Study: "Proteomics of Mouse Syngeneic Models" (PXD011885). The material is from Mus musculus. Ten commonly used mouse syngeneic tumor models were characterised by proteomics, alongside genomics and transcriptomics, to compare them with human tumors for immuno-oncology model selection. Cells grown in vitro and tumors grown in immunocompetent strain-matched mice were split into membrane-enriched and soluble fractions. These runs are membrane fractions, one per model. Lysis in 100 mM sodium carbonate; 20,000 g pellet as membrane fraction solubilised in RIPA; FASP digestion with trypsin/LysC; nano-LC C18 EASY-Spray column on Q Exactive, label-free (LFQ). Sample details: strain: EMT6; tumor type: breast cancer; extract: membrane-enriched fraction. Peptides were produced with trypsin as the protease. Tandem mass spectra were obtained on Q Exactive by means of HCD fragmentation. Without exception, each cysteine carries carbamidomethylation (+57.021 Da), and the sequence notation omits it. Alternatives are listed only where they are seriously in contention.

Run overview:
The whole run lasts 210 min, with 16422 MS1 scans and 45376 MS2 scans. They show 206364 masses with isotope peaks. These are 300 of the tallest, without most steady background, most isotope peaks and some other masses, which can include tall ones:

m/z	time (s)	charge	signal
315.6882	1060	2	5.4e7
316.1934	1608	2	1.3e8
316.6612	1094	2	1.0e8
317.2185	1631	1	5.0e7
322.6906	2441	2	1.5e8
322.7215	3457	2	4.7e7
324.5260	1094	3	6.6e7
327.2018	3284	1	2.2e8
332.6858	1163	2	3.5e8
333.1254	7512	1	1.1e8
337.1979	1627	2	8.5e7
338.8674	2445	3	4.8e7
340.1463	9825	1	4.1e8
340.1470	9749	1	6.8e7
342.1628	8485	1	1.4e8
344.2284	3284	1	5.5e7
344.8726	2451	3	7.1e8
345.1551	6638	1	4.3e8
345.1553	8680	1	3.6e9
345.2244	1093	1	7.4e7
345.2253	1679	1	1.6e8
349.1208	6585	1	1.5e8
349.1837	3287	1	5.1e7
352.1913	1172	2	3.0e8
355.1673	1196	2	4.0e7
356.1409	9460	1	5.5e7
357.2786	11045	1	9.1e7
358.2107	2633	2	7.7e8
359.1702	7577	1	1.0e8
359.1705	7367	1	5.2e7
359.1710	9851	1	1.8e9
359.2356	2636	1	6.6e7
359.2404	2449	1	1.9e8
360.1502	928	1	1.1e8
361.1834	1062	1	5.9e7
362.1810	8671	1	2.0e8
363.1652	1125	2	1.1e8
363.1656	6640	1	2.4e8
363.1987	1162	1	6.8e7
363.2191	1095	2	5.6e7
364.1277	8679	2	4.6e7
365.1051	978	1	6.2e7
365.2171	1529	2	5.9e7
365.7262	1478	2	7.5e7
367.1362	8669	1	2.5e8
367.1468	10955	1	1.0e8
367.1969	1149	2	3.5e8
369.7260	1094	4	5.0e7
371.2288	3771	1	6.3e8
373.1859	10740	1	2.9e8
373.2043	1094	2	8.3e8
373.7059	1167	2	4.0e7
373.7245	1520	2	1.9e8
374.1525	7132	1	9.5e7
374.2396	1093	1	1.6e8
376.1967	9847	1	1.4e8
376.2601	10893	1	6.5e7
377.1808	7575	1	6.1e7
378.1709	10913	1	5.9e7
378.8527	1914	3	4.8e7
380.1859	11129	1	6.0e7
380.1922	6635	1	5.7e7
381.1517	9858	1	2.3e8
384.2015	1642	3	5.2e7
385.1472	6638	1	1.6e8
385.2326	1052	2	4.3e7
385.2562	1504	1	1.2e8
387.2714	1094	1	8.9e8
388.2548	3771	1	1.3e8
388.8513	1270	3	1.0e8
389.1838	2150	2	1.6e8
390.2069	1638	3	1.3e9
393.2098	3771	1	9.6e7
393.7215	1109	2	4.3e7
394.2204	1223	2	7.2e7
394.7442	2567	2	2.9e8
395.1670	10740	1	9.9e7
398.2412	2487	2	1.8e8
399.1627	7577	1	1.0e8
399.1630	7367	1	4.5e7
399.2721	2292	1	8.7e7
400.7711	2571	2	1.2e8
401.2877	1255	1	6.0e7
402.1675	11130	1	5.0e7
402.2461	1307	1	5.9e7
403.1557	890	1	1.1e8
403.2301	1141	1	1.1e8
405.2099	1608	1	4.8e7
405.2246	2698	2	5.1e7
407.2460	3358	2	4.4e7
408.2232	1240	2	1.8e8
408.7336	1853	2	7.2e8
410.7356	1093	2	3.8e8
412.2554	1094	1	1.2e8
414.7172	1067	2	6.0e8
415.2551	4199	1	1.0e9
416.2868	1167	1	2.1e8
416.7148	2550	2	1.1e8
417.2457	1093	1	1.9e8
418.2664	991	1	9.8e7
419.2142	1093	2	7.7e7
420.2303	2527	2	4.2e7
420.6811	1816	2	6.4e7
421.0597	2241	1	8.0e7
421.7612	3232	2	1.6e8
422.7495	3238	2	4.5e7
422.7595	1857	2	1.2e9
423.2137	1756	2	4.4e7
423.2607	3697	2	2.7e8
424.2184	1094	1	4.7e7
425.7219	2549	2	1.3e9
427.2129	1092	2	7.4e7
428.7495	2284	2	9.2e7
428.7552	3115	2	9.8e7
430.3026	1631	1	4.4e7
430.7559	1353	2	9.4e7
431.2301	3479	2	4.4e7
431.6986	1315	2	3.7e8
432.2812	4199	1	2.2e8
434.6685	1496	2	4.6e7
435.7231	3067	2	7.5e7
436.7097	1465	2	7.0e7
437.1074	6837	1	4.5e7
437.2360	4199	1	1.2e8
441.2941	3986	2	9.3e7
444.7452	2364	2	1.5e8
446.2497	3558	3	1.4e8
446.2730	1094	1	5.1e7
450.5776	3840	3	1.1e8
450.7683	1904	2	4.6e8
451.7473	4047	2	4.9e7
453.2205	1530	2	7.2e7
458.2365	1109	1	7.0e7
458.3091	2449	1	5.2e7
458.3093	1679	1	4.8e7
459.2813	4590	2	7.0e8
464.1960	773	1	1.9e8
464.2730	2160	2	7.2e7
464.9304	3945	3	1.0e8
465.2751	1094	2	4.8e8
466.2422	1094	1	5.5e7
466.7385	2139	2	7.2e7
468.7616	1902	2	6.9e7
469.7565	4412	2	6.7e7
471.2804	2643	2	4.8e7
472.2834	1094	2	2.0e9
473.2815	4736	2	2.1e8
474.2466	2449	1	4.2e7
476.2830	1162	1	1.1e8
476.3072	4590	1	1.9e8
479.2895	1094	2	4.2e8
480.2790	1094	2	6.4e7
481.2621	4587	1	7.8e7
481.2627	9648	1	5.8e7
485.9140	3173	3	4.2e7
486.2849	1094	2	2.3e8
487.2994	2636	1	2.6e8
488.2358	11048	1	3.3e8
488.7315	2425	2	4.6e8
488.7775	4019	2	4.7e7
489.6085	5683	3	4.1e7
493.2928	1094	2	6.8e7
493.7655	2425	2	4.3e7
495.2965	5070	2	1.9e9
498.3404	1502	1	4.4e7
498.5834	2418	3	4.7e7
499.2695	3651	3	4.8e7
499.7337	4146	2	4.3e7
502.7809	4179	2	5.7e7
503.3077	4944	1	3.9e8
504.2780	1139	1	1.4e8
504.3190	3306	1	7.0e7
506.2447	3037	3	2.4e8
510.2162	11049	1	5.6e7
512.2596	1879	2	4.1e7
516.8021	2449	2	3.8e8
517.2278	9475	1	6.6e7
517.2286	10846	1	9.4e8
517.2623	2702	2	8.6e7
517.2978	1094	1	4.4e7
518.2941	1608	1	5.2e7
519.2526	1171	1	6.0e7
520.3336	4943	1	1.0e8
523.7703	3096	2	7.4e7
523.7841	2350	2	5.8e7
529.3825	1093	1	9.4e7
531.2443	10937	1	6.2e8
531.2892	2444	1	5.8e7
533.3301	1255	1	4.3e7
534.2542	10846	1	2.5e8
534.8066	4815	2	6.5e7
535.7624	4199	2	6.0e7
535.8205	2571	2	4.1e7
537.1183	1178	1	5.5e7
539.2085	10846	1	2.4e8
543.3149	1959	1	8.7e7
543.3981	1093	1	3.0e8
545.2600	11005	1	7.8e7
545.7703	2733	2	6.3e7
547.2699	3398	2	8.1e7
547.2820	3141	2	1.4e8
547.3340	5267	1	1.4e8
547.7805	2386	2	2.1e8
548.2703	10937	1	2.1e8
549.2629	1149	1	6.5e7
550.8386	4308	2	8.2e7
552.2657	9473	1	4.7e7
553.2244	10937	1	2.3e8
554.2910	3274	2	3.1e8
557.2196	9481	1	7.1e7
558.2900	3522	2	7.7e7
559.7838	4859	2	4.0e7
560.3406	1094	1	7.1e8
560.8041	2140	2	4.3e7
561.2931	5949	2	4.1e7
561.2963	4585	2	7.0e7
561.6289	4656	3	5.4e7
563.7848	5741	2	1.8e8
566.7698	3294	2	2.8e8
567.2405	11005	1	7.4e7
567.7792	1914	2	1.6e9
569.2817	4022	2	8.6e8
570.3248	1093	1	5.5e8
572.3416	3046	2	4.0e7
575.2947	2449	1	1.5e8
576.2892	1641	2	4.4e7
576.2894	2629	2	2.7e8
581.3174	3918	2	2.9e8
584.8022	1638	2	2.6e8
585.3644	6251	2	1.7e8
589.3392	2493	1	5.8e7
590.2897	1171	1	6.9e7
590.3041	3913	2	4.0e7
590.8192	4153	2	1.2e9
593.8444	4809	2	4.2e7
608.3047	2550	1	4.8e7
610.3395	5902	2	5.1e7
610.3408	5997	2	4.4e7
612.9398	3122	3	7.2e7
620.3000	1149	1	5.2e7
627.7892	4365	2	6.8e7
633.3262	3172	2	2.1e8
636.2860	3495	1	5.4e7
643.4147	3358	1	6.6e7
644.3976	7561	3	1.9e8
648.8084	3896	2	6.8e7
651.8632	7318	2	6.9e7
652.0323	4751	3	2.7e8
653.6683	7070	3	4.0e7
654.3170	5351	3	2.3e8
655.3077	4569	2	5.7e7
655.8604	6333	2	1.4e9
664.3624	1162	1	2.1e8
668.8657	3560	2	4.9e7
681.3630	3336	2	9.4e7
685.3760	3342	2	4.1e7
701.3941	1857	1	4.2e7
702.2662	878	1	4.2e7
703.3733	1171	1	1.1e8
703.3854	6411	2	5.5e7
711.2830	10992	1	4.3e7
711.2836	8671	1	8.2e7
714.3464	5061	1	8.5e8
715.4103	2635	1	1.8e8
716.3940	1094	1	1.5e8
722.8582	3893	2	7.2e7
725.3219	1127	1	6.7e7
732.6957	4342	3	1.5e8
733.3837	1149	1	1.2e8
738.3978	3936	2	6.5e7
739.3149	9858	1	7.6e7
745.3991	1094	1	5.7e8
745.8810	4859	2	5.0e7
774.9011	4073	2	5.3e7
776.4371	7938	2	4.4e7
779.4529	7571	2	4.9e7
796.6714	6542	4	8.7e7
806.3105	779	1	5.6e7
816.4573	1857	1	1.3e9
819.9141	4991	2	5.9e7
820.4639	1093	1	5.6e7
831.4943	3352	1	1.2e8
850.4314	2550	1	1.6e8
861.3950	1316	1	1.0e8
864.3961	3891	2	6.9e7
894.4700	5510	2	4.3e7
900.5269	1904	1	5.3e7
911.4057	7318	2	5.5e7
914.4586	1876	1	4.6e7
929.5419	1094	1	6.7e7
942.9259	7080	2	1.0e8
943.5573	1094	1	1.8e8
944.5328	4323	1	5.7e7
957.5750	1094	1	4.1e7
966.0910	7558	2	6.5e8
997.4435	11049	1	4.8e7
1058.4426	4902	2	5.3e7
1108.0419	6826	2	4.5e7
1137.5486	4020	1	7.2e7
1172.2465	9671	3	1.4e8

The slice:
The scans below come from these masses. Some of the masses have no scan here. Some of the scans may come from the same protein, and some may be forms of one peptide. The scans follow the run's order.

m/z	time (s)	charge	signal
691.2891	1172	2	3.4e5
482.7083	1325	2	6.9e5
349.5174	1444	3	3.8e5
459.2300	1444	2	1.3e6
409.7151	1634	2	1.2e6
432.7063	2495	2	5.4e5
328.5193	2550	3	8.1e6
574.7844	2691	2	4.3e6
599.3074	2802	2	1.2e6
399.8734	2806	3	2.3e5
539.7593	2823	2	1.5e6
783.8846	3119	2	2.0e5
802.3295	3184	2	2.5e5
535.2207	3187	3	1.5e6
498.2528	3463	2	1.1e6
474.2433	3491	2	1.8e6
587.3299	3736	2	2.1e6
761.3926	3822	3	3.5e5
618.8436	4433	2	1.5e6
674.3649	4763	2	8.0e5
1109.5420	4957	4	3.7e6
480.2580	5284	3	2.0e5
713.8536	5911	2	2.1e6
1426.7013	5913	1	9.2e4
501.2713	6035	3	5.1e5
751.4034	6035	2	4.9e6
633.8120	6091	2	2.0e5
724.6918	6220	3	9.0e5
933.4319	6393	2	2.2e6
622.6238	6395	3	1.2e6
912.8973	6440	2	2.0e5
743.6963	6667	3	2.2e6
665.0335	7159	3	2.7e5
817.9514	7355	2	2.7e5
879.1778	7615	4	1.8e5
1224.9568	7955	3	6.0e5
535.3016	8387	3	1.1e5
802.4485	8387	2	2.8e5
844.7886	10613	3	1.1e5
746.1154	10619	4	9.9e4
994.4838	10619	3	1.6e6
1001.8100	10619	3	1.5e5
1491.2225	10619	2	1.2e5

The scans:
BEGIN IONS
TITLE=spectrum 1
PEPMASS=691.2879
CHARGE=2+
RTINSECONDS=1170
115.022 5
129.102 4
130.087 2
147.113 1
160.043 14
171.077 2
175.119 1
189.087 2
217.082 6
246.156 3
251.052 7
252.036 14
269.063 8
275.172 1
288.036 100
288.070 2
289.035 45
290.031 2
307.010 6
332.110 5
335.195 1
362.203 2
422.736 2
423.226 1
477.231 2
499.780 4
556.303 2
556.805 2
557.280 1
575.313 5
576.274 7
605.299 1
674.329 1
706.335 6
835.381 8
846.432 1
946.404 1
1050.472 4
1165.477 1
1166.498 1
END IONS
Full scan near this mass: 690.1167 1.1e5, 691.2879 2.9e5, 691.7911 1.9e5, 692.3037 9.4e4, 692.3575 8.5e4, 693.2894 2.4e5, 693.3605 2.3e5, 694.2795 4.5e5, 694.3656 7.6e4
Best candidate: TDDSQETQDSQK
Confidence: secure, 99%
Source protein: DNA replication licensing factor MCM3 (Mcm3, P25206)
Matched peaks: y1-H2O+ 129.102, y1-NH3+ 130.087, y1+ 147.113, a2+ 189.087, b2+ 217.082, y2+ 275.172, b3+ 332.110, y3+ 362.203, y4+ 477.231, y6+ 706.335, y7+ 835.381, y8-NH3+ 946.404, y9+ 1050.472

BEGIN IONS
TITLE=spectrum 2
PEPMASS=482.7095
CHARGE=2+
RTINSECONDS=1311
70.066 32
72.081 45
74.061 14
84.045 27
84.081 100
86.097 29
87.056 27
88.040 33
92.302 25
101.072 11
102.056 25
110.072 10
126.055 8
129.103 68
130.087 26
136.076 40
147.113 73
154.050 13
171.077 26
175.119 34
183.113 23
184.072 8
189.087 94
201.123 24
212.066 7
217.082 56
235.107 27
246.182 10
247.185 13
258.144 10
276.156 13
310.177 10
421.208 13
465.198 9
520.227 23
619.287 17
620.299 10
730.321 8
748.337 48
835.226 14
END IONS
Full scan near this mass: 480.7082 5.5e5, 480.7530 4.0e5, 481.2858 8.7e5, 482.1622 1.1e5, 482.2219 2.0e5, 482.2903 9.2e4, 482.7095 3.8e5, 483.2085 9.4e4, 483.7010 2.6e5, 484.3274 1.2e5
Best candidate: SEEVDEEK
Confidence: secure, 99%
Source protein: Tyrosine-protein kinase BAZ1B (Baz1b, Q9Z277)
Matched peaks: Imm-V 72.081, Imm-E-H2O 84.045, Imm-K-NH3 84.081, Imm-D 88.040, Imm-E 102.056, y1-H2O+ 129.103, y1-NH3+ 130.087, y1+ 147.113, a2+ 189.087, b2+ 217.082, y2-H2O+ 258.144, y2+ 276.156, y4+ 520.227, y6-H2O+ 730.321, y6+ 748.337

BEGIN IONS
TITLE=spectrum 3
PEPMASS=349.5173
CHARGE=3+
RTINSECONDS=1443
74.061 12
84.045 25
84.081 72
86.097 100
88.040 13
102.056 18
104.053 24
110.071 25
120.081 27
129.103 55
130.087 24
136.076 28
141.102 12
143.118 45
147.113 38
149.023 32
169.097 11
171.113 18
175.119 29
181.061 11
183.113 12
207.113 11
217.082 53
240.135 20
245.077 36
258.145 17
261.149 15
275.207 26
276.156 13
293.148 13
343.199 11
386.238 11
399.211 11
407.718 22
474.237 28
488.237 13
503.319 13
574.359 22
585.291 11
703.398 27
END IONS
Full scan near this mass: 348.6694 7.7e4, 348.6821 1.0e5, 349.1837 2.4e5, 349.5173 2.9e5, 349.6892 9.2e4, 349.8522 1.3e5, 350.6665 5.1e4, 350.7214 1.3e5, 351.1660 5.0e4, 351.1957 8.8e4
Best candidate: VDEEAVEKK
Confidence: secure, 99%
Source protein: Tyrosine-protein kinase BAZ1B (Baz1b, Q9Z277)
Matched peaks: y1++ 74.061, Imm-E-H2O 84.045, Imm-K-NH3 84.081, Imm-D 88.040, Imm-E 102.056, y1-H2O+ 129.103, y1-NH3+ 130.087, y1+ 147.113, y2+ 275.207, y6-H2O++ 343.199, y3-H2O+ 386.238, y7-H2O++ 407.718, y8++ 474.237, y4+ 503.319, y5+ 574.359, y6+ 703.398

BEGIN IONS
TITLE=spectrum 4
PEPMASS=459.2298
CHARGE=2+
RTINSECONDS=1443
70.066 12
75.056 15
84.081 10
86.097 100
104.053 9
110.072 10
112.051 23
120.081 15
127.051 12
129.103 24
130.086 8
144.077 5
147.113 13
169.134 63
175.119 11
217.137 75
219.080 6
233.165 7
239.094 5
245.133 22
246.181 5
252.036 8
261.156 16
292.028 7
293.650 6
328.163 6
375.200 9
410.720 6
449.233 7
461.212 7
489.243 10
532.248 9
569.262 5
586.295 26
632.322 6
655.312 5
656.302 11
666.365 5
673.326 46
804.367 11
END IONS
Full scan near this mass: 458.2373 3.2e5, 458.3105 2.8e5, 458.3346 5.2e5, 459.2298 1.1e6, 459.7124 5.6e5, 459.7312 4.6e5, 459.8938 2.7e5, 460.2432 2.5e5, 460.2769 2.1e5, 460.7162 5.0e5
Best candidate: IMSPNNNK
Confidence: secure, 99%
Source protein: Tyrosine-protein kinase BAZ1B (Baz1b, Q9Z277)
Matched peaks: Imm-P 70.066, Imm-K-NH3 84.081, Imm-L/I 86.097, Imm-M 104.053, y1-H2O+ 129.103, y1-NH3+ 130.086, y1+ 147.113, a2+ 217.137, internal MS 219.080, b2+ 245.133, y2+ 261.156, y5++ 293.650, y6-H2O++ 328.163, y3+ 375.200, y4+ 489.243, y5-NH3+ 569.262, y5+ 586.295, y6-H2O+ 655.312, y6-NH3+ 656.302, y6+ 673.326, y7+ 804.367

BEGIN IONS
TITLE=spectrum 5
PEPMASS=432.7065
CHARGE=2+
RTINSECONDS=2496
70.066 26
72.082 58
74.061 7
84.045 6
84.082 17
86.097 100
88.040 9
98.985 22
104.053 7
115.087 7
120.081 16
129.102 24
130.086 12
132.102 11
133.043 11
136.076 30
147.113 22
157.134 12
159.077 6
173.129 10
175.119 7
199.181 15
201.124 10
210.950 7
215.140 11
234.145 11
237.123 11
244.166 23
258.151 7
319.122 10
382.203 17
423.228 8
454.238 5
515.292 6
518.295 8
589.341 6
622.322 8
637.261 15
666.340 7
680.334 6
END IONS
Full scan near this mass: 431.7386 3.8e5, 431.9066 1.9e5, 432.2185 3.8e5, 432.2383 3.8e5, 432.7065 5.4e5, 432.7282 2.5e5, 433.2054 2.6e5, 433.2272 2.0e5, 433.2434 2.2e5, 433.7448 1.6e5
Best candidate: CWNGISK
Confidence: probable, 95%
Source protein: Glypican-1 (Gpc1, Q9QZF2)
Matched peaks: Imm-K-NH3 84.082, Imm-L/I 86.097, y1-H2O+ 129.102, y1-NH3+ 130.086, a1+ 133.043, y1+ 147.113, y2+ 234.145, a2+ 319.122, y5+ 518.295

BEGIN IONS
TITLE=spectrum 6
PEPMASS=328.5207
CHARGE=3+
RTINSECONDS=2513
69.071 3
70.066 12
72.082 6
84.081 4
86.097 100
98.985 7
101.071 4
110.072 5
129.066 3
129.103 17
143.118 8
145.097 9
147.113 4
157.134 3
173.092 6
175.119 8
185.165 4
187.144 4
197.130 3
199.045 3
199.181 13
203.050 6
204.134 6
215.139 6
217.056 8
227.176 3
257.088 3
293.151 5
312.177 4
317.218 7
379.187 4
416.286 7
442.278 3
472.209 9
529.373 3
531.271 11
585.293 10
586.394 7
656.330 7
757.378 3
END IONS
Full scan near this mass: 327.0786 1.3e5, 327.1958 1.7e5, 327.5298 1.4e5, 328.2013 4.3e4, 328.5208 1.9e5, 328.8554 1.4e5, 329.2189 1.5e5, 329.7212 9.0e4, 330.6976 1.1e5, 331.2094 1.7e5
Best candidate: ILTALCHR
Confidence: secure, 99%
Source protein: Tyrosine-protein kinase BAZ1B (Baz1b, Q9Z277)
Matched peaks: Imm-L/I 86.097, Imm-H 110.072, internal TA-CO 145.097, internal TA 173.092, y1+ 175.119, internal LT-CO 187.144, internal LT-H2O 197.130, a2+ 199.181, internal LT 215.139, b2+ 227.176, y4++ 293.151, y2+ 312.177, y3+ 472.209, y4+ 585.293, y5+ 656.330, y6+ 757.378

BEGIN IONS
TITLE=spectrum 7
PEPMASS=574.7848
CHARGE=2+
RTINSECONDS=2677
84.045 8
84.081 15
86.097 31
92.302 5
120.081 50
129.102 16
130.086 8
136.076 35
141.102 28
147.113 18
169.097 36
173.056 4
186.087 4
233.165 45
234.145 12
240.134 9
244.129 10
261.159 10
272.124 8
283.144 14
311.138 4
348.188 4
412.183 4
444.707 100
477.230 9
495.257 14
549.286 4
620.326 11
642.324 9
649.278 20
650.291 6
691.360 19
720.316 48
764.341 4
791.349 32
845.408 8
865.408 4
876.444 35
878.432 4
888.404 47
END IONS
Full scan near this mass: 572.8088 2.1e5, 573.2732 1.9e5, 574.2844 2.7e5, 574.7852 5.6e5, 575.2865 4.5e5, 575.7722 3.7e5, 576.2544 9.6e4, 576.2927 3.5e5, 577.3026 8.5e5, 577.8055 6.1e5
Best candidate: FLPAAGDENSK
Confidence: secure, 99%
Source protein: 28S rRNA (cytosine-C(5))-methyltransferase (Nop2, Q922K7)
Matched peaks: Imm-E-H2O 84.045, Imm-K-NH3 84.081, Imm-L/I 86.097, Imm-F 120.081, y1-H2O+ 129.102, y1-NH3+ 130.086, internal PA-CO 141.102, y1+ 147.113, internal PA 169.097, internal GD 173.056, a2+ 233.165, y2+ 234.145, internal PAA 240.134, b2+ 261.159, y3+ 348.188, internal PAAGD 412.183, y9++ 444.707, y4+ 477.230, y6+ 649.278, y7+ 720.316, y8+ 791.349, y9+ 888.404

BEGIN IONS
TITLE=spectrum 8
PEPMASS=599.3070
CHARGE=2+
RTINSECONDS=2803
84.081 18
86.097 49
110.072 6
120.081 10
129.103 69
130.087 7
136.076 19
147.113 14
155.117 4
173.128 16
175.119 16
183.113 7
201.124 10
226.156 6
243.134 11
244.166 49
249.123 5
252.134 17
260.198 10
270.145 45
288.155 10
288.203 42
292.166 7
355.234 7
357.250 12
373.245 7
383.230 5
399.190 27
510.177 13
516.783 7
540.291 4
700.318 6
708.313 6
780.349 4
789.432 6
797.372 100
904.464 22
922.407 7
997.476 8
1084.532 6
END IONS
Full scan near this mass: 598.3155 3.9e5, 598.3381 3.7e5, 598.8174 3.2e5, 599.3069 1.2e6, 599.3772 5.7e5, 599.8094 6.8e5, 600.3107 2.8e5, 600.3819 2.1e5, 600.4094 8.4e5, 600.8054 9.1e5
Best candidate: LSSIPCHDIR
Confidence: secure, 99%
Source protein: Sphingosine-1-phosphate phosphatase 1 (Sgpp1, Q9JI99)
Matched peaks: Imm-L/I 86.097, Imm-H 110.072, a2+ 173.128, y1+ 175.119, b2-H2O+ 183.113, b2+ 201.124, b3-H2O+ 270.145, b3+ 288.155, y2+ 288.203, b4-H2O+ 383.230, y6++ 399.190, internal PCHD 510.177, y4+ 540.291, y5+ 700.318, y6-NH3+ 780.349, y6+ 797.372, y9+ 1084.532

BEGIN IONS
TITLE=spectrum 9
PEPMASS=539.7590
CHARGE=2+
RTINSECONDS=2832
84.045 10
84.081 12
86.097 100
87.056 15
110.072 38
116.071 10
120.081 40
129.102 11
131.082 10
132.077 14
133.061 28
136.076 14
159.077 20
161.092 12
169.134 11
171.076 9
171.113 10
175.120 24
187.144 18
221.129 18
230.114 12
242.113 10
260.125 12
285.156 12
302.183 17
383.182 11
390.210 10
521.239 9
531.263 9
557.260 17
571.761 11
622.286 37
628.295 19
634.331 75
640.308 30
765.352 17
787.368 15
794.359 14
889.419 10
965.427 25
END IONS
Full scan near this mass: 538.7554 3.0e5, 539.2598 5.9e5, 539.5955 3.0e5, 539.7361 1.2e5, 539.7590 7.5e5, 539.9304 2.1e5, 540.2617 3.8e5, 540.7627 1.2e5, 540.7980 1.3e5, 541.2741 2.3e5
Best candidate: IGNCPFSQR
Confidence: secure, 99%
Source protein: Chloride intracellular channel protein 1 (Clic1, Q9Z1Q5) (or a close relative)
Matched peaks: Imm-Q-NH3 84.045, Imm-L/I 86.097, Imm-N 87.056, Imm-F 120.081, b2+ 171.113, y1+ 175.120, b3+ 285.156, y3+ 390.210, y5+ 634.331, y6+ 794.359, y8+ 965.427

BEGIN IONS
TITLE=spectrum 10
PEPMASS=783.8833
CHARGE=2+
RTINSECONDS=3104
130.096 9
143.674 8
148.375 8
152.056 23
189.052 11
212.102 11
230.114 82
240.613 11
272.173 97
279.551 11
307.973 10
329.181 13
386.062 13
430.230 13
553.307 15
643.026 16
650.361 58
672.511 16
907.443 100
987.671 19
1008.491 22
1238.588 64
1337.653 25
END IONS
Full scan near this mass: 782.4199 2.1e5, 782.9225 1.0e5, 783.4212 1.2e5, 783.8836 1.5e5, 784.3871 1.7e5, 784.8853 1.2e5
Best candidate: TQVTETPCPPPSPR
Confidence: secure, 99%
Source protein: Kelch domain-containing protein 4 (Klhdc4, Q921I2)
Matched peaks: b2-H2O+ 212.102, b2+ 230.114, y2+ 272.173, b3+ 329.181, b4+ 430.230, y5+ 553.307, y6+ 650.361, y8+ 907.443, y9+ 1008.491, y11+ 1238.588, y12+ 1337.653

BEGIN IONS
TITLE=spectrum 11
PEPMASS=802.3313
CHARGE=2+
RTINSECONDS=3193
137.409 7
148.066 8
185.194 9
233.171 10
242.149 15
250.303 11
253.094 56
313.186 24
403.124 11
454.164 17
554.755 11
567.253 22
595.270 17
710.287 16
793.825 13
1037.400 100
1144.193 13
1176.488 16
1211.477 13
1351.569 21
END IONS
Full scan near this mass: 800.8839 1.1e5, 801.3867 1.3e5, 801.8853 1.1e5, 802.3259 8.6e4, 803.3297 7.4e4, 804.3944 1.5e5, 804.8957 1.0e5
Best candidate: DHSNLPDDDYCPR
Confidence: probable, 90%
Source protein: Tyrosine-protein kinase BAZ1B (Baz1b, Q9Z277)
Matched peaks: b2+ 253.094, b4+ 454.164, b5+ 567.253, y4+ 595.270, y5+ 710.287, precursor-NH3++ 793.825, y8+ 1037.400, y11+ 1351.569

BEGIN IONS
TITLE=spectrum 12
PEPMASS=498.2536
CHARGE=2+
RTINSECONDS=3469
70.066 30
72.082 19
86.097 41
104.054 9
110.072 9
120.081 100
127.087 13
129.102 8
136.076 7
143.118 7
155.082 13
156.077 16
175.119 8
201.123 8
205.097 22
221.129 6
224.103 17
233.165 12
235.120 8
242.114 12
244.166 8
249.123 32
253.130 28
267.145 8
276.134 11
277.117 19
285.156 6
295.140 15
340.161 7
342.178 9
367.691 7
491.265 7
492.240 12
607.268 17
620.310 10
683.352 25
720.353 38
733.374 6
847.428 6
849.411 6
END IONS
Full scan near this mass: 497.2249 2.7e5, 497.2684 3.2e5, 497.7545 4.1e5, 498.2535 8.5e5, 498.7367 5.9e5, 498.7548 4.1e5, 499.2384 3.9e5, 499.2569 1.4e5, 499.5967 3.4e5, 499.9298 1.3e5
Best candidate: GPSAPFVSPH
Confidence: secure, 99%
Source protein: 28S rRNA (cytosine-C(5))-methyltransferase (Nop2, Q922K7)
Matched peaks: Imm-P 70.066, Imm-V 72.082, Imm-H 110.072, Imm-F 120.081, a2+ 127.087, b2+ 155.082, y1+ 156.077, b3-H2O+ 224.103, y2-H2O+ 235.120, b3+ 242.114, y2+ 253.130, b4-H2O+ 295.140, y3+ 340.161, y6++ 342.178, y6+ 683.352

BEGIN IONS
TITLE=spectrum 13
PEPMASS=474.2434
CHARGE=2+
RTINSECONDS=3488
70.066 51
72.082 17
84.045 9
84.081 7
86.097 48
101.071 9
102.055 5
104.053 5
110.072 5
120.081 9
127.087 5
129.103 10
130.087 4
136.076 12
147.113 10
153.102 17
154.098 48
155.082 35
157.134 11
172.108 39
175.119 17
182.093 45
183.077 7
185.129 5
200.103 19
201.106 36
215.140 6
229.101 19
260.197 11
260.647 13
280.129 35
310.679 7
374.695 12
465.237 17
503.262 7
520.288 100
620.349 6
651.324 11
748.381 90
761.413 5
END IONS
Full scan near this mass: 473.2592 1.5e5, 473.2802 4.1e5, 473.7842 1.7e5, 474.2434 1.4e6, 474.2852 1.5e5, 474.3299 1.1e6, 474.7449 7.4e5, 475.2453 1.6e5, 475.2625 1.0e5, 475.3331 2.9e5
Best candidate: QAPMPTFR
Confidence: secure, 99%
Source protein: Acyl-CoA 6-desaturase (Fads2, Q9Z0R9)
Matched peaks: Imm-P 70.066, Imm-Q-NH3 84.045, a1+ 101.071, Imm-M 104.053, Imm-F 120.081, a2+ 172.108, y1+ 175.119, b2-H2O+ 182.093, b2-NH3+ 183.077, b2+ 200.103, internal PM-CO 201.106, internal PM 229.101, y4++ 260.647, b3-NH3+ 280.129, y6++ 374.695, precursor-H2O++ 465.237, y4-NH3+ 503.262, y4+ 520.288, y5+ 651.324, y6+ 748.381

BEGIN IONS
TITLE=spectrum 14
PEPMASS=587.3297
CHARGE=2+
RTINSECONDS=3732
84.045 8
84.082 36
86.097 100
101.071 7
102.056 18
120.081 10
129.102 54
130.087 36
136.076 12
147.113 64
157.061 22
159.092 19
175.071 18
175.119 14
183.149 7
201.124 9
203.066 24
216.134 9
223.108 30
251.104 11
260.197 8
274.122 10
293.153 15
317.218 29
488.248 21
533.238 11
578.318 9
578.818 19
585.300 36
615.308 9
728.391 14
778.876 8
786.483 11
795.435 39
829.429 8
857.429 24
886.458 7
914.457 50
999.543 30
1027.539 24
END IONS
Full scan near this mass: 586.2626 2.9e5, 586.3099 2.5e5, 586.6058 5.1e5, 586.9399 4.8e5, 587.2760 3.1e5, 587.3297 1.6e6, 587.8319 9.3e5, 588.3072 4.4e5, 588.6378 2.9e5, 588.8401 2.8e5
Best candidate: RDELTLEGIK
Confidence: secure, 99%
Source protein: Eukaryotic initiation factor 4A-III (Eif4a3, Q91VC3)
Matched peaks: Imm-E-H2O 84.045, Imm-K-NH3 84.082, Imm-L/I 86.097, Imm-E 102.056, y1-H2O+ 129.102, y1-NH3+ 130.087, y1+ 147.113, y2+ 260.197, y3+ 317.218, precursor-H2O++ 578.318, precursor-NH3++ 578.818, b5+ 615.308, b6+ 728.391, b7+ 857.429, a8+ 886.458, b8+ 914.457, y9-H2O+ 999.543, b9+ 1027.539

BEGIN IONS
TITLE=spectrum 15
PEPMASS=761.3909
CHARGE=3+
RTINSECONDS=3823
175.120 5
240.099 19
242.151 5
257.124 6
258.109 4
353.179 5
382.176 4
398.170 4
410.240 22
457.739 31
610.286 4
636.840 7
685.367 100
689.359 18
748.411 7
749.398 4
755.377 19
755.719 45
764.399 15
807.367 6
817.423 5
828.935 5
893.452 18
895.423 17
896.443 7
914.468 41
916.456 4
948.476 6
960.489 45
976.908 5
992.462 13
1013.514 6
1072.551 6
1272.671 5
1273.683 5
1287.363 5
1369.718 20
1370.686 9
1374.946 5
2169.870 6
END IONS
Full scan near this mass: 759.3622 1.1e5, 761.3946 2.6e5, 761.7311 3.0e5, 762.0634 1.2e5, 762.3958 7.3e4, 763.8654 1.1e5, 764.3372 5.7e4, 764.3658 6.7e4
Best candidate: QQLQEQSAPPSKPDGQLQFR
Confidence: probable, 90%
Source protein: Nucleobindin-1 (Nucb1, Q02819)
Matched peaks: y1+ 175.120, b2-NH3+ 240.099, internal QL 242.151, b2+ 257.124, internal QE 258.109, b3-NH3+ 353.179, internal PDGQ 398.170, internal PPSK 410.240, b5-NH3+ 610.286, y11++ 636.840, y12++ 685.367, y6+ 748.411, b6+ 755.377, precursor-NH3+++ 755.719, y14++ 764.399, b8-H2O+ 895.423, y17-NH3++ 948.476, y8+ 960.489, y18++ 1013.514, y11+ 1272.671, y11+ iso1 1273.683, y12+ 1369.718

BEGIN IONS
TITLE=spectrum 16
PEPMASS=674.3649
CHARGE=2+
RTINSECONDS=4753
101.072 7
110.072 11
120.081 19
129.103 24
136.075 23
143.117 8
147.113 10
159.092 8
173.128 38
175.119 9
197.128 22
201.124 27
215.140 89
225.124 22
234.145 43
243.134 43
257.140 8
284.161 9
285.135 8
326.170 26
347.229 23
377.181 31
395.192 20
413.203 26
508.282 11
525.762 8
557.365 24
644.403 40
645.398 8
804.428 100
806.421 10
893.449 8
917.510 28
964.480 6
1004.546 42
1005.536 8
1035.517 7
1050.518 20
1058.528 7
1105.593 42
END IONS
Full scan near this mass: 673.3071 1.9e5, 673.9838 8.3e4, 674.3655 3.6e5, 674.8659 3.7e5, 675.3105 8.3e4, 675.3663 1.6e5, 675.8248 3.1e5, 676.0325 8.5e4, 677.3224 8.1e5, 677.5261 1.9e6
Best candidate: not identified

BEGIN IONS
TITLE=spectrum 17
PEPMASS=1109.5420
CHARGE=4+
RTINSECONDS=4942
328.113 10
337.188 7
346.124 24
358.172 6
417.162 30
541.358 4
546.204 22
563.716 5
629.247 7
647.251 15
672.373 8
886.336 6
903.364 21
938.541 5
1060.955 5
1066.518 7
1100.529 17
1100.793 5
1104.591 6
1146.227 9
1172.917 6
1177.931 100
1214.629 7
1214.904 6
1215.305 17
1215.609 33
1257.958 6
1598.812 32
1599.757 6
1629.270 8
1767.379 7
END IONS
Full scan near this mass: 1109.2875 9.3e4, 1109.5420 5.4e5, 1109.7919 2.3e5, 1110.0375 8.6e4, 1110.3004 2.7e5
Best candidate: none found

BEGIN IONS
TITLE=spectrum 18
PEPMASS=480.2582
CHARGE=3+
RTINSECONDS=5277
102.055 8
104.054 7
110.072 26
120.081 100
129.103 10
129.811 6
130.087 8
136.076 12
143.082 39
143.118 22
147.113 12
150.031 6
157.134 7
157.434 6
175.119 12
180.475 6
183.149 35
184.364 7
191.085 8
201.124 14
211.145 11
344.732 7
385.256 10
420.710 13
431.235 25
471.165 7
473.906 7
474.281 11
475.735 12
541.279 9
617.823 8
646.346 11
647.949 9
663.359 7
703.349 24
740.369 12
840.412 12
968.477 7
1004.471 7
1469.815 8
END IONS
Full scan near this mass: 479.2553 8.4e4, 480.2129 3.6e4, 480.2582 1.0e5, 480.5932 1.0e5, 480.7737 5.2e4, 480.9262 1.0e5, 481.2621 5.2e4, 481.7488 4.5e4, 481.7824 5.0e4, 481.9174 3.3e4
Best candidate: FPIIQHNDWLR
Confidence: secure, 99%
Source protein: Transmembrane protein 267 (Tmem267, Q8VDR5)
Matched peaks: Imm-H 110.072, Imm-F 120.081, y1+ 175.119, internal PI-CO 183.149, internal PI 211.145, y6++ 420.710, y10+++ 431.235, y3+ 474.281, y7-H2O++ 475.735, y8++ 541.279, y10++ 646.346, y5+ 703.349, y6+ 840.412, y7+ 968.477

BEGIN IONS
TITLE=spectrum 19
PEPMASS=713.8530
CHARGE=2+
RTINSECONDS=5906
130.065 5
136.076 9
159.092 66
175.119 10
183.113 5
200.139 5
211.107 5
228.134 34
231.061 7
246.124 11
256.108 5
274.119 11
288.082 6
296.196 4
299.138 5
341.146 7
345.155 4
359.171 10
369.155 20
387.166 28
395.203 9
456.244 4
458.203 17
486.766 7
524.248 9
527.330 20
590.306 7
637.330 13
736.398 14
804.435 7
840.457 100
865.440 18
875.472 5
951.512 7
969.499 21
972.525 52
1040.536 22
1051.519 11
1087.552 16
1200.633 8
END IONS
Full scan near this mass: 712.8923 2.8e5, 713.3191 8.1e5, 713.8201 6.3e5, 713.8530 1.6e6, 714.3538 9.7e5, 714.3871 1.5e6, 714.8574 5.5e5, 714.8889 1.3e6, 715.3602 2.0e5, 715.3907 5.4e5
Best candidate: [+42.0106]-ASWAEPSEPAALR
Confidence: probable, 90%
Source protein: Peptidyl-prolyl cis-trans isomerase FKBP8 (Fkbp8, O35465)
Matched peaks: Imm-W 159.092, y1+ 175.119, internal SW-CO 246.124, internal SW-H2O 256.108, internal SW 274.119, internal SWA 345.155, a3+ 359.171, b3-H2O+ 369.155, b3+ 387.166, b4+ 458.203, y5+ 527.330, y8+ 840.457, y9+ 969.499, y10+ 1040.536
Probable second peptide in the scan: DDGSWEVIEGYR (2+, m/z 713.32): b2+ 231.061, b3+ 288.082, y3+ 395.203, y4+ 524.248, y5+ 637.330, y6+ 736.398, y7+ 865.440, y8+ 1051.519

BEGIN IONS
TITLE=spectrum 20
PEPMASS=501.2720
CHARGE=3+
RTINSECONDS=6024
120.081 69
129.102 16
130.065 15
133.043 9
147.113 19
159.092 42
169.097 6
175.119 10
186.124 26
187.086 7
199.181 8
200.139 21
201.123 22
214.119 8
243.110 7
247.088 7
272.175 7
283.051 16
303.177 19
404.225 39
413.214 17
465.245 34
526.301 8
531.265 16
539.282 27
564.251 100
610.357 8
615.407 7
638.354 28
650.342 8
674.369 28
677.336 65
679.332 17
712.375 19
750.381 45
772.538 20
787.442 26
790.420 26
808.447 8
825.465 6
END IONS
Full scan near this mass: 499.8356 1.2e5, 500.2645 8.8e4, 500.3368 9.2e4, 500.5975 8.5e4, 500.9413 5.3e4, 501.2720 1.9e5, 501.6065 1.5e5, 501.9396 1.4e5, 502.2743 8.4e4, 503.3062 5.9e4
Best candidate: VNQAIWLLCTGAR
Confidence: secure, 99%
Source protein: Small ribosomal subunit protein uS7 (Rps5, P97461)
Matched peaks: Imm-C(cam) 133.043, Imm-W 159.092, y1+ 175.119, a2+ 186.124, b2+ 214.119, internal NQ 243.110, y3+ 303.177, y4+ 404.225, b4+ 413.214, b5+ 526.301, y5+ 564.251, y6+ 677.336, b6+ 712.375, y7+ 790.420, b7-NH3+ 808.447, b7+ 825.465

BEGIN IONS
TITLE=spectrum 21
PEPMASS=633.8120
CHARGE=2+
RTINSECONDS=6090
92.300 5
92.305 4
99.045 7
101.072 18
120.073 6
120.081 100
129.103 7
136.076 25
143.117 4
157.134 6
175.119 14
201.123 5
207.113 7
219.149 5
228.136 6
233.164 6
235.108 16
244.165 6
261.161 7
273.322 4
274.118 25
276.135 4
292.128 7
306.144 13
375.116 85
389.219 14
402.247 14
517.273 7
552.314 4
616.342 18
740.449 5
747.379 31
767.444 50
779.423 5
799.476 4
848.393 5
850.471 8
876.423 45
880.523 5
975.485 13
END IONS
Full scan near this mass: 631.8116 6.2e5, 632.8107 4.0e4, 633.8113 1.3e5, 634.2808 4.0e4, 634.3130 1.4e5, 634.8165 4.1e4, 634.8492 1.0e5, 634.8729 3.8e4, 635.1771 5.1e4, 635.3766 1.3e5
Best candidate: GSFVEMVDNLR
Confidence: secure, 99%
Source protein: Beta-secretase 1 (Bace1, P56818)
Matched peaks: Imm-F 120.081, y1+ 175.119, internal SF-CO 207.113, internal NL 228.136, internal SF 235.108, b3-H2O+ 274.118, b3+ 292.128, y3+ 402.247, y4+ 517.273, y5+ 616.342, y6+ 747.379, y7+ 876.423, y8+ 975.485

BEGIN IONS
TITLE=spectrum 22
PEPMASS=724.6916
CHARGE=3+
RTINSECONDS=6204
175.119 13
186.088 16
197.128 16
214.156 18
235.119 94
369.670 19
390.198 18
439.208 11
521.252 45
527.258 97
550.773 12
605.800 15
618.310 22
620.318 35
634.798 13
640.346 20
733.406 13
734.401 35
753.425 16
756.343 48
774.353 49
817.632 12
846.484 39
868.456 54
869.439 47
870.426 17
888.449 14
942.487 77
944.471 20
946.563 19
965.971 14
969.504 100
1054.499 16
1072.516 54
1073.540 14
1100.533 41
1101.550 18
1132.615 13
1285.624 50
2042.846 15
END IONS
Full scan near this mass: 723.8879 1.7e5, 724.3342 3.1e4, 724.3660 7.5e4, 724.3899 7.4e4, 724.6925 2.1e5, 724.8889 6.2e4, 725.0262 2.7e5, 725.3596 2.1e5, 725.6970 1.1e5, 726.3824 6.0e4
Best candidate: HPGFFTSIGQMTDLIHNEK
Confidence: secure, 99%
Source protein: Prolyl 4-hydroxylase subunit alpha-1 (P4ha1, Q60715)
Matched peaks: internal GQ 186.088, b2+ 235.119, y3+ 390.198, b4+ 439.208, y4+ 527.258, y9++ 550.773, y10-H2O++ 605.800, y11-NH3++ 634.798, y5+ 640.346, y6+ 753.425, b7-H2O+ 756.343, b7+ 774.353, y7+ 868.456, b8-H2O+ 869.439, b9+ 944.471, y8+ 969.504, b10-H2O+ 1054.499, b10+ 1072.516, y9+ 1100.533, y11+ 1285.624

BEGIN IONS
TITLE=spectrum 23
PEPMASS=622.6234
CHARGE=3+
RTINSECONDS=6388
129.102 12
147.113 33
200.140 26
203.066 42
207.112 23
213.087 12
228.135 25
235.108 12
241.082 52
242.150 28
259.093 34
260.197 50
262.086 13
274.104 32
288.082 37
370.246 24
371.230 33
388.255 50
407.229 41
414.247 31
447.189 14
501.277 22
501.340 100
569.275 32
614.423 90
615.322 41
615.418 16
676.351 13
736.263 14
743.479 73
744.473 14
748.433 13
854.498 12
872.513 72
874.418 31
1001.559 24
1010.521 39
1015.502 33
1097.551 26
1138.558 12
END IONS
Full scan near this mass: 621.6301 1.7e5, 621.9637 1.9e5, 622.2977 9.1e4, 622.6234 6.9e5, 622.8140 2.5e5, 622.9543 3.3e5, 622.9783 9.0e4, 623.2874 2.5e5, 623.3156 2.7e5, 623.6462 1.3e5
Best candidate: VDMTCEEEEELLQLK
Confidence: secure, 99%
Source protein: Peptidyl-prolyl cis-trans isomerase FKBP8 (Fkbp8, O35465)
Matched peaks: y1-H2O+ 129.102, y1+ 147.113, internal EE-H2O 241.082, internal LQ 242.150, internal EE 259.093, y2+ 260.197, internal TC 262.086, y3-H2O+ 370.246, y3-NH3+ 371.230, y3+ 388.255, b4+ 447.189, y8++ 501.277, y4+ 501.340, y5+ 614.423, b6+ 736.263, y7-H2O+ 854.498, y7+ 872.513, y8+ 1001.559

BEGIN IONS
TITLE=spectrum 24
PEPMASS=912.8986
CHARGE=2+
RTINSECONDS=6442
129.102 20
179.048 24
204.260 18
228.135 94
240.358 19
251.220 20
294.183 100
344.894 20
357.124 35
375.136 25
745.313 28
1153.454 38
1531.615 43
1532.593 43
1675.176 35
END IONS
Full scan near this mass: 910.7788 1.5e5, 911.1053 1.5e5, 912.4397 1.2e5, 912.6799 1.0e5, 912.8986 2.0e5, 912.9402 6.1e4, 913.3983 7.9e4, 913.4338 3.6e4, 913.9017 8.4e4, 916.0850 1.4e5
Best candidate: LNMEAINYMAADGDFK, carrying a sodium ion in place of a proton (+21.982 Da) at an undetermined site
Confidence: uncertain, 40%
Source protein: Galectin-1 (Lgals1, P16045), if the peptide is right
Matched peaks: y1-H2O+ 129.102, b2+ 228.135, y2+ 294.183, internal NME-H2O 357.124, internal NME 375.136, y7+ 745.313, y10+ 1153.454, b14+ 1531.615

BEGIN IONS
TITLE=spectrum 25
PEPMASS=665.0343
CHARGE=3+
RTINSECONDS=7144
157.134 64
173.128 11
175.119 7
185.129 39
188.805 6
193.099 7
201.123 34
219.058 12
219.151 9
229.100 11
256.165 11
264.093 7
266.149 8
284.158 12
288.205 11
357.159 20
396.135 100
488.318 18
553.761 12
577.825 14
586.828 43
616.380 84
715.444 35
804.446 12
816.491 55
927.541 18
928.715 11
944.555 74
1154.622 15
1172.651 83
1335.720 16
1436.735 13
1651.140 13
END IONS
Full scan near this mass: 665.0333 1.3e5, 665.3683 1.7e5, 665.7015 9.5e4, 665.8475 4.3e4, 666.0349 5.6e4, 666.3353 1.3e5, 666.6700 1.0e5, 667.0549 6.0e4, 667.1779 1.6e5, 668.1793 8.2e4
Best candidate: AIATTVTYPMQTVQSILR
Confidence: secure, 99%
Source protein: Peroxisomal membrane protein PMP34 (Slc25a17, O70579)
Matched peaks: a2+ 157.134, internal TV-CO 173.128, y1+ 175.119, b2+ 185.129, internal TV 201.123, internal PM 229.100, b3+ 256.165, y2+ 288.205, internal PMQ 357.159, y4+ 488.318, y10-H2O++ 577.825, y10++ 586.828, y5+ 616.380, y6+ 715.444, y7+ 816.491, y8-NH3+ 927.541, y8+ 944.555, y10-H2O+ 1154.622, y10+ 1172.651, y11+ 1335.720, y12+ 1436.735

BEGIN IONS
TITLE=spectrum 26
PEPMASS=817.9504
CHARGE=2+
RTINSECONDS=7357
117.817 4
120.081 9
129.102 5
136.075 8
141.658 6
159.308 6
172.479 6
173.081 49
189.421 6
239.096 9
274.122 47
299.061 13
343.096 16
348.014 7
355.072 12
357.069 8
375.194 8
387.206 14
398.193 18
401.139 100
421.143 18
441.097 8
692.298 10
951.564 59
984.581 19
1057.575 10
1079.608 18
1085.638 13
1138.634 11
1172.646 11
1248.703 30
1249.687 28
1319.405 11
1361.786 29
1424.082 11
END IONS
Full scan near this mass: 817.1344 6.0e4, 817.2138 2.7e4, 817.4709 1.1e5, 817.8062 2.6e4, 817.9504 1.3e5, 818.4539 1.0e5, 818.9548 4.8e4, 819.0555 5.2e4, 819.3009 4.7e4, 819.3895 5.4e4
Best candidate: LCIYTGDLLVQALR
Confidence: probable, 90%
Source protein: SUN domain-containing protein 1 (Sun1, Q9D666)
Matched peaks: Imm-Y 136.075, b2+ 274.122, b3+ 387.206, y9+ 984.581, y10+ 1085.638, y11+ 1248.703, y12+ 1361.786

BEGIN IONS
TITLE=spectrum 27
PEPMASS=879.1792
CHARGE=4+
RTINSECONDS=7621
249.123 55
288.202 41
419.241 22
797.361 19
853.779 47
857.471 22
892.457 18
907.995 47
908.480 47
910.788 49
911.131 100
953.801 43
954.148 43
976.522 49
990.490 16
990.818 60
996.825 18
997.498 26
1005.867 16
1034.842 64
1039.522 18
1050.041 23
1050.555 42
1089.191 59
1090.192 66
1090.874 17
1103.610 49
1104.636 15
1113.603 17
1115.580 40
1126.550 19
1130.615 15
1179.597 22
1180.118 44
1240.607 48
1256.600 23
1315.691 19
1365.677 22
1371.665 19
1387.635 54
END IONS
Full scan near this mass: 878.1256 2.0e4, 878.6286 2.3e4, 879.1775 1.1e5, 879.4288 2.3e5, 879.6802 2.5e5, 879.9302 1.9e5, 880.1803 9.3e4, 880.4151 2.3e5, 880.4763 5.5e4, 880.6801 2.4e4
Best candidate: FTYDQEGDSLQMFHTLERPDQAFQIVELR
Confidence: probable, 90%
Source protein: SUN domain-containing protein 1 (Sun1, Q9D666)
Matched peaks: b2+ 249.123, y2+ 288.202, y14++ 857.471, y15++ 907.995, y23+++ 910.788, y24+++ 953.801, y16++ 976.522, y26+++ 1034.842, y17++ 1050.041, y27+++ 1089.191, y9+ 1103.610, y18++ 1115.580, y19++ 1179.597, y11+ 1315.691, y23++ 1365.677

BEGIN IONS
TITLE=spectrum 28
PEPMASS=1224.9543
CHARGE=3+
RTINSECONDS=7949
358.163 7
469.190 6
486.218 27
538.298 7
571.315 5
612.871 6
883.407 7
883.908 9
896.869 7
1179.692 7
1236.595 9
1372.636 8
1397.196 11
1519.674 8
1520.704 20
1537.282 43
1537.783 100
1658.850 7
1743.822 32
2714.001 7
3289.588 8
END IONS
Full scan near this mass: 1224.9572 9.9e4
Best candidate: none found

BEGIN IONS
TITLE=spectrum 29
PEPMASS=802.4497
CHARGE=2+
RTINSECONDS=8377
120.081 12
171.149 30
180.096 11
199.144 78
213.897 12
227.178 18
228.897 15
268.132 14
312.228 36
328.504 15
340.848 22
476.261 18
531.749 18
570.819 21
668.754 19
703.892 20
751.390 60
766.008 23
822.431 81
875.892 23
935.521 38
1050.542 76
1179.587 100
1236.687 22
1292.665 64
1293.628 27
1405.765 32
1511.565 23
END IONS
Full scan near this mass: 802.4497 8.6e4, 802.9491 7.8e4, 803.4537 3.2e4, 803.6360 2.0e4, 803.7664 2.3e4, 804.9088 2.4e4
Best candidate: VVLLEDLAFQMGLR
Confidence: secure, 99%
Source protein: DDRGK domain-containing protein 1 (Ddrgk1, Q80WW9)
Matched peaks: Imm-F 120.081, a2+ 171.149, b2+ 199.144, internal LL 227.178, b3+ 312.228, y4+ 476.261, y6+ 751.390, y7+ 822.431, y8+ 935.521, y9+ 1050.542, y10+ 1179.587, y11+ 1292.665, y12+ 1405.765

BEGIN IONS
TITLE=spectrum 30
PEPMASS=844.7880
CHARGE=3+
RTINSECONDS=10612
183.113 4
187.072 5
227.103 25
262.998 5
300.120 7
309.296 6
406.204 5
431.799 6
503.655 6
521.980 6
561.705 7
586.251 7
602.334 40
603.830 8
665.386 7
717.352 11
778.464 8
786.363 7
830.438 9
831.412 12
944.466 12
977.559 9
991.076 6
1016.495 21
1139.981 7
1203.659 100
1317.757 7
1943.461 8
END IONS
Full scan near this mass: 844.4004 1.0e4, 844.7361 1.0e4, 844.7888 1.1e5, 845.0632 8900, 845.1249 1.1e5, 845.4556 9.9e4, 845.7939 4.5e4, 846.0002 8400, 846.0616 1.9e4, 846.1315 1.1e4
Best candidate: MTLEELLGEISLPEAQLYELLK
Confidence: probable, 90%
Source protein: Zinc finger CCCH-type antiviral protein 1 (Zc3hav1, Q3UPF5)
Matched peaks: internal GE 187.072, internal PE 227.103, b5-H2O+ 586.251, y10++ 602.334, y5+ 665.386, b6+ 717.352, y6+ 778.464, b7+ 830.438, y8+ 977.559, b9+ 1016.495, y10+ 1203.659

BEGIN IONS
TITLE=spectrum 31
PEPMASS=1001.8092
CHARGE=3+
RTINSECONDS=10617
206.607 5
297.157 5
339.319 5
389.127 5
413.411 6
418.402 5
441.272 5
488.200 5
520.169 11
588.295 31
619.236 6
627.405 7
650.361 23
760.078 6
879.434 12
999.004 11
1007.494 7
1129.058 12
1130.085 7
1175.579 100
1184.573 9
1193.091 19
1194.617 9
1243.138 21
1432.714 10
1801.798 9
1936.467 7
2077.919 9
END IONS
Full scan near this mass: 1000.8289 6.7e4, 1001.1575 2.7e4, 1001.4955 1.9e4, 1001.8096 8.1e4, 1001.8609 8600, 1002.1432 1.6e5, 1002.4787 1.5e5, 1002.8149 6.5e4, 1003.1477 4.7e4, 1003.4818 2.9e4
Best candidate: DASDMVQFINSILDGTVPAQGGDSIFQR + a sodium ion in place of a proton (+21.982 Da) (site open)
Confidence: uncertain, 40%
Source protein: Protein disulfide-isomerase TMX3 (Tmx3, Q8BXZ1), if the peptide is right
Matched peaks: internal PAQ 297.157, b4+ 389.127, b5+ 520.169, y11++ 588.295, b6+ 619.236, y5+ 650.361, y8+ 879.434, y19++ 999.004, y9+ 1007.494, y21++ 1129.058, y11+ 1175.579, y22-NH3++ 1184.573, y22++ 1193.091, y14+ 1432.714

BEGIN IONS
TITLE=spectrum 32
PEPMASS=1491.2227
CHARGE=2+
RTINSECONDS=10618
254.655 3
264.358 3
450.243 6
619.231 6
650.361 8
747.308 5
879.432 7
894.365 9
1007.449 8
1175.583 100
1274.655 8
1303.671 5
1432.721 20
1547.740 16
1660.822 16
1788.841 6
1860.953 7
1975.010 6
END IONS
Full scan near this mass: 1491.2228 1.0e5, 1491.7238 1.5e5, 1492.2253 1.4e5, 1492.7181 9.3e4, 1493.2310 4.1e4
Best candidate: DASDMVQFINSILDGTVPAQGGDSIFQR
Confidence: probable, 90%
Source protein: Protein disulfide-isomerase TMX3 (Tmx3, Q8BXZ1)
Matched peaks: y3+ 450.243, b6+ 619.231, y5+ 650.361, b7+ 747.308, y8+ 879.432, b8+ 894.365, b9+ 1007.449, y11+ 1175.583, y12+ 1274.655, y14+ 1432.721, y15+ 1547.740, y16+ 1660.822, b17-H2O+ 1788.841, y18+ 1860.953, y19+ 1975.010

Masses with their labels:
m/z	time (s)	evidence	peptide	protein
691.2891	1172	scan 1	TDDSQETQDSQK	Mcm3
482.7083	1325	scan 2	SEEVDEEK	Baz1b
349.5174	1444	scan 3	VDEEAVEKK	Baz1b
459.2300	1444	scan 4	IMSPNNNK	Baz1b
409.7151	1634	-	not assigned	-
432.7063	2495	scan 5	CWNGISK	Gpc1
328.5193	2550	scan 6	ILTALCHR	Baz1b
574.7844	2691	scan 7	FLPAAGDENSK	Nop2
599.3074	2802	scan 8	LSSIPCHDIR	Sgpp1
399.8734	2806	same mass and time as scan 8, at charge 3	LSSIPCHDIR	Sgpp1
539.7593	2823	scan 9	IGNCPFSQR	Clic1 (or a close relative)
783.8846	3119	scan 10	TQVTETPCPPPSPR	Klhdc4
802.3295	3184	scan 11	DHSNLPDDDYCPR	Baz1b
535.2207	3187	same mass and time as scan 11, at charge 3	DHSNLPDDDYCPR	Baz1b
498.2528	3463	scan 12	GPSAPFVSPH	Nop2
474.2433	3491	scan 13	QAPMPTFR	Fads2
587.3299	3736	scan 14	RDELTLEGIK	Eif4a3
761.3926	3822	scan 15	QQLQEQSAPPSKPDGQLQFR	Nucb1
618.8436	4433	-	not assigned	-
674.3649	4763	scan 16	not assigned	-
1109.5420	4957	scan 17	not assigned	-
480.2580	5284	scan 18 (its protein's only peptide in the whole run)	FPIIQHNDWLR	Tmem267 (rests on one peptide)
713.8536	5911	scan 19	[+42.0106]-ASWAEPSEPAALR	Fkbp8
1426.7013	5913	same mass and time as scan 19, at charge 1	[+42.0106]-ASWAEPSEPAALR	Fkbp8
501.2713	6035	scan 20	VNQAIWLLCTGAR	Rps5
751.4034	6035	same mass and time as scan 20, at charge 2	VNQAIWLLCTGAR	Rps5
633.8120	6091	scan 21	GSFVEMVDNLR	Bace1
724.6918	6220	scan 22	HPGFFTSIGQMTDLIHNEK	P4ha1
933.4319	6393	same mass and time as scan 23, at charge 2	VDMTCEEEEELLQLK	Fkbp8
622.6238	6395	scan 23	VDMTCEEEEELLQLK	Fkbp8
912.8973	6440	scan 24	LNMEAINYMAADGDFK, carrying a sodium ion in place of a proton (+21.982 Da) at an undetermined site (only a guess)	Lgals1, if the peptide is right
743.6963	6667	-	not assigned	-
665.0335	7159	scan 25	AIATTVTYPMQTVQSILR	Slc25a17
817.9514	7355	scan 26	LCIYTGDLLVQALR	Sun1
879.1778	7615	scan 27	FTYDQEGDSLQMFHTLERPDQAFQIVELR	Sun1
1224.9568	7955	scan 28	not assigned	-
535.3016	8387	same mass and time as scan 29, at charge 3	VVLLEDLAFQMGLR	Ddrgk1
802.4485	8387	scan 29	VVLLEDLAFQMGLR	Ddrgk1
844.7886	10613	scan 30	MTLEELLGEISLPEAQLYELLK	Zc3hav1
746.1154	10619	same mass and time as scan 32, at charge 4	DASDMVQFINSILDGTVPAQGGDSIFQR	Tmx3
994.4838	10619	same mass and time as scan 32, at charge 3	DASDMVQFINSILDGTVPAQGGDSIFQR	Tmx3
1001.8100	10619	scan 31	DASDMVQFINSILDGTVPAQGGDSIFQR with a sodium ion in place of a proton (+21.982 Da); the site is not settled (only a guess)	Tmx3, if the peptide is right
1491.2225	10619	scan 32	DASDMVQFINSILDGTVPAQGGDSIFQR	Tmx3

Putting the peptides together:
- Scans 2, 3, 4, 6 and 11: 5 peptides of Tyrosine-protein kinase BAZ1B (Baz1b, Q9Z277). These scans cover residues 143-151, 372-379, 749-756, 944-956 and 1130-1137 of its 1479 residues.
- Scans 7 and 12: 2 peptides of 28S rRNA (cytosine-C(5))-methyltransferase (Nop2, Q922K7). These scans cover residues 32-42 and 760-769 of its 793 residues.
- Scans 19 and 23: 2 peptides of Peptidyl-prolyl cis-trans isomerase FKBP8 (Fkbp8, O35465). These scans cover residues 2-14 and 247-261 of its 402 residues.
- Scans 26 and 27: 2 peptides of SUN domain-containing protein 1 (Sun1, Q9D666). These scans cover residues 339-352 and 861-889 of its 913 residues.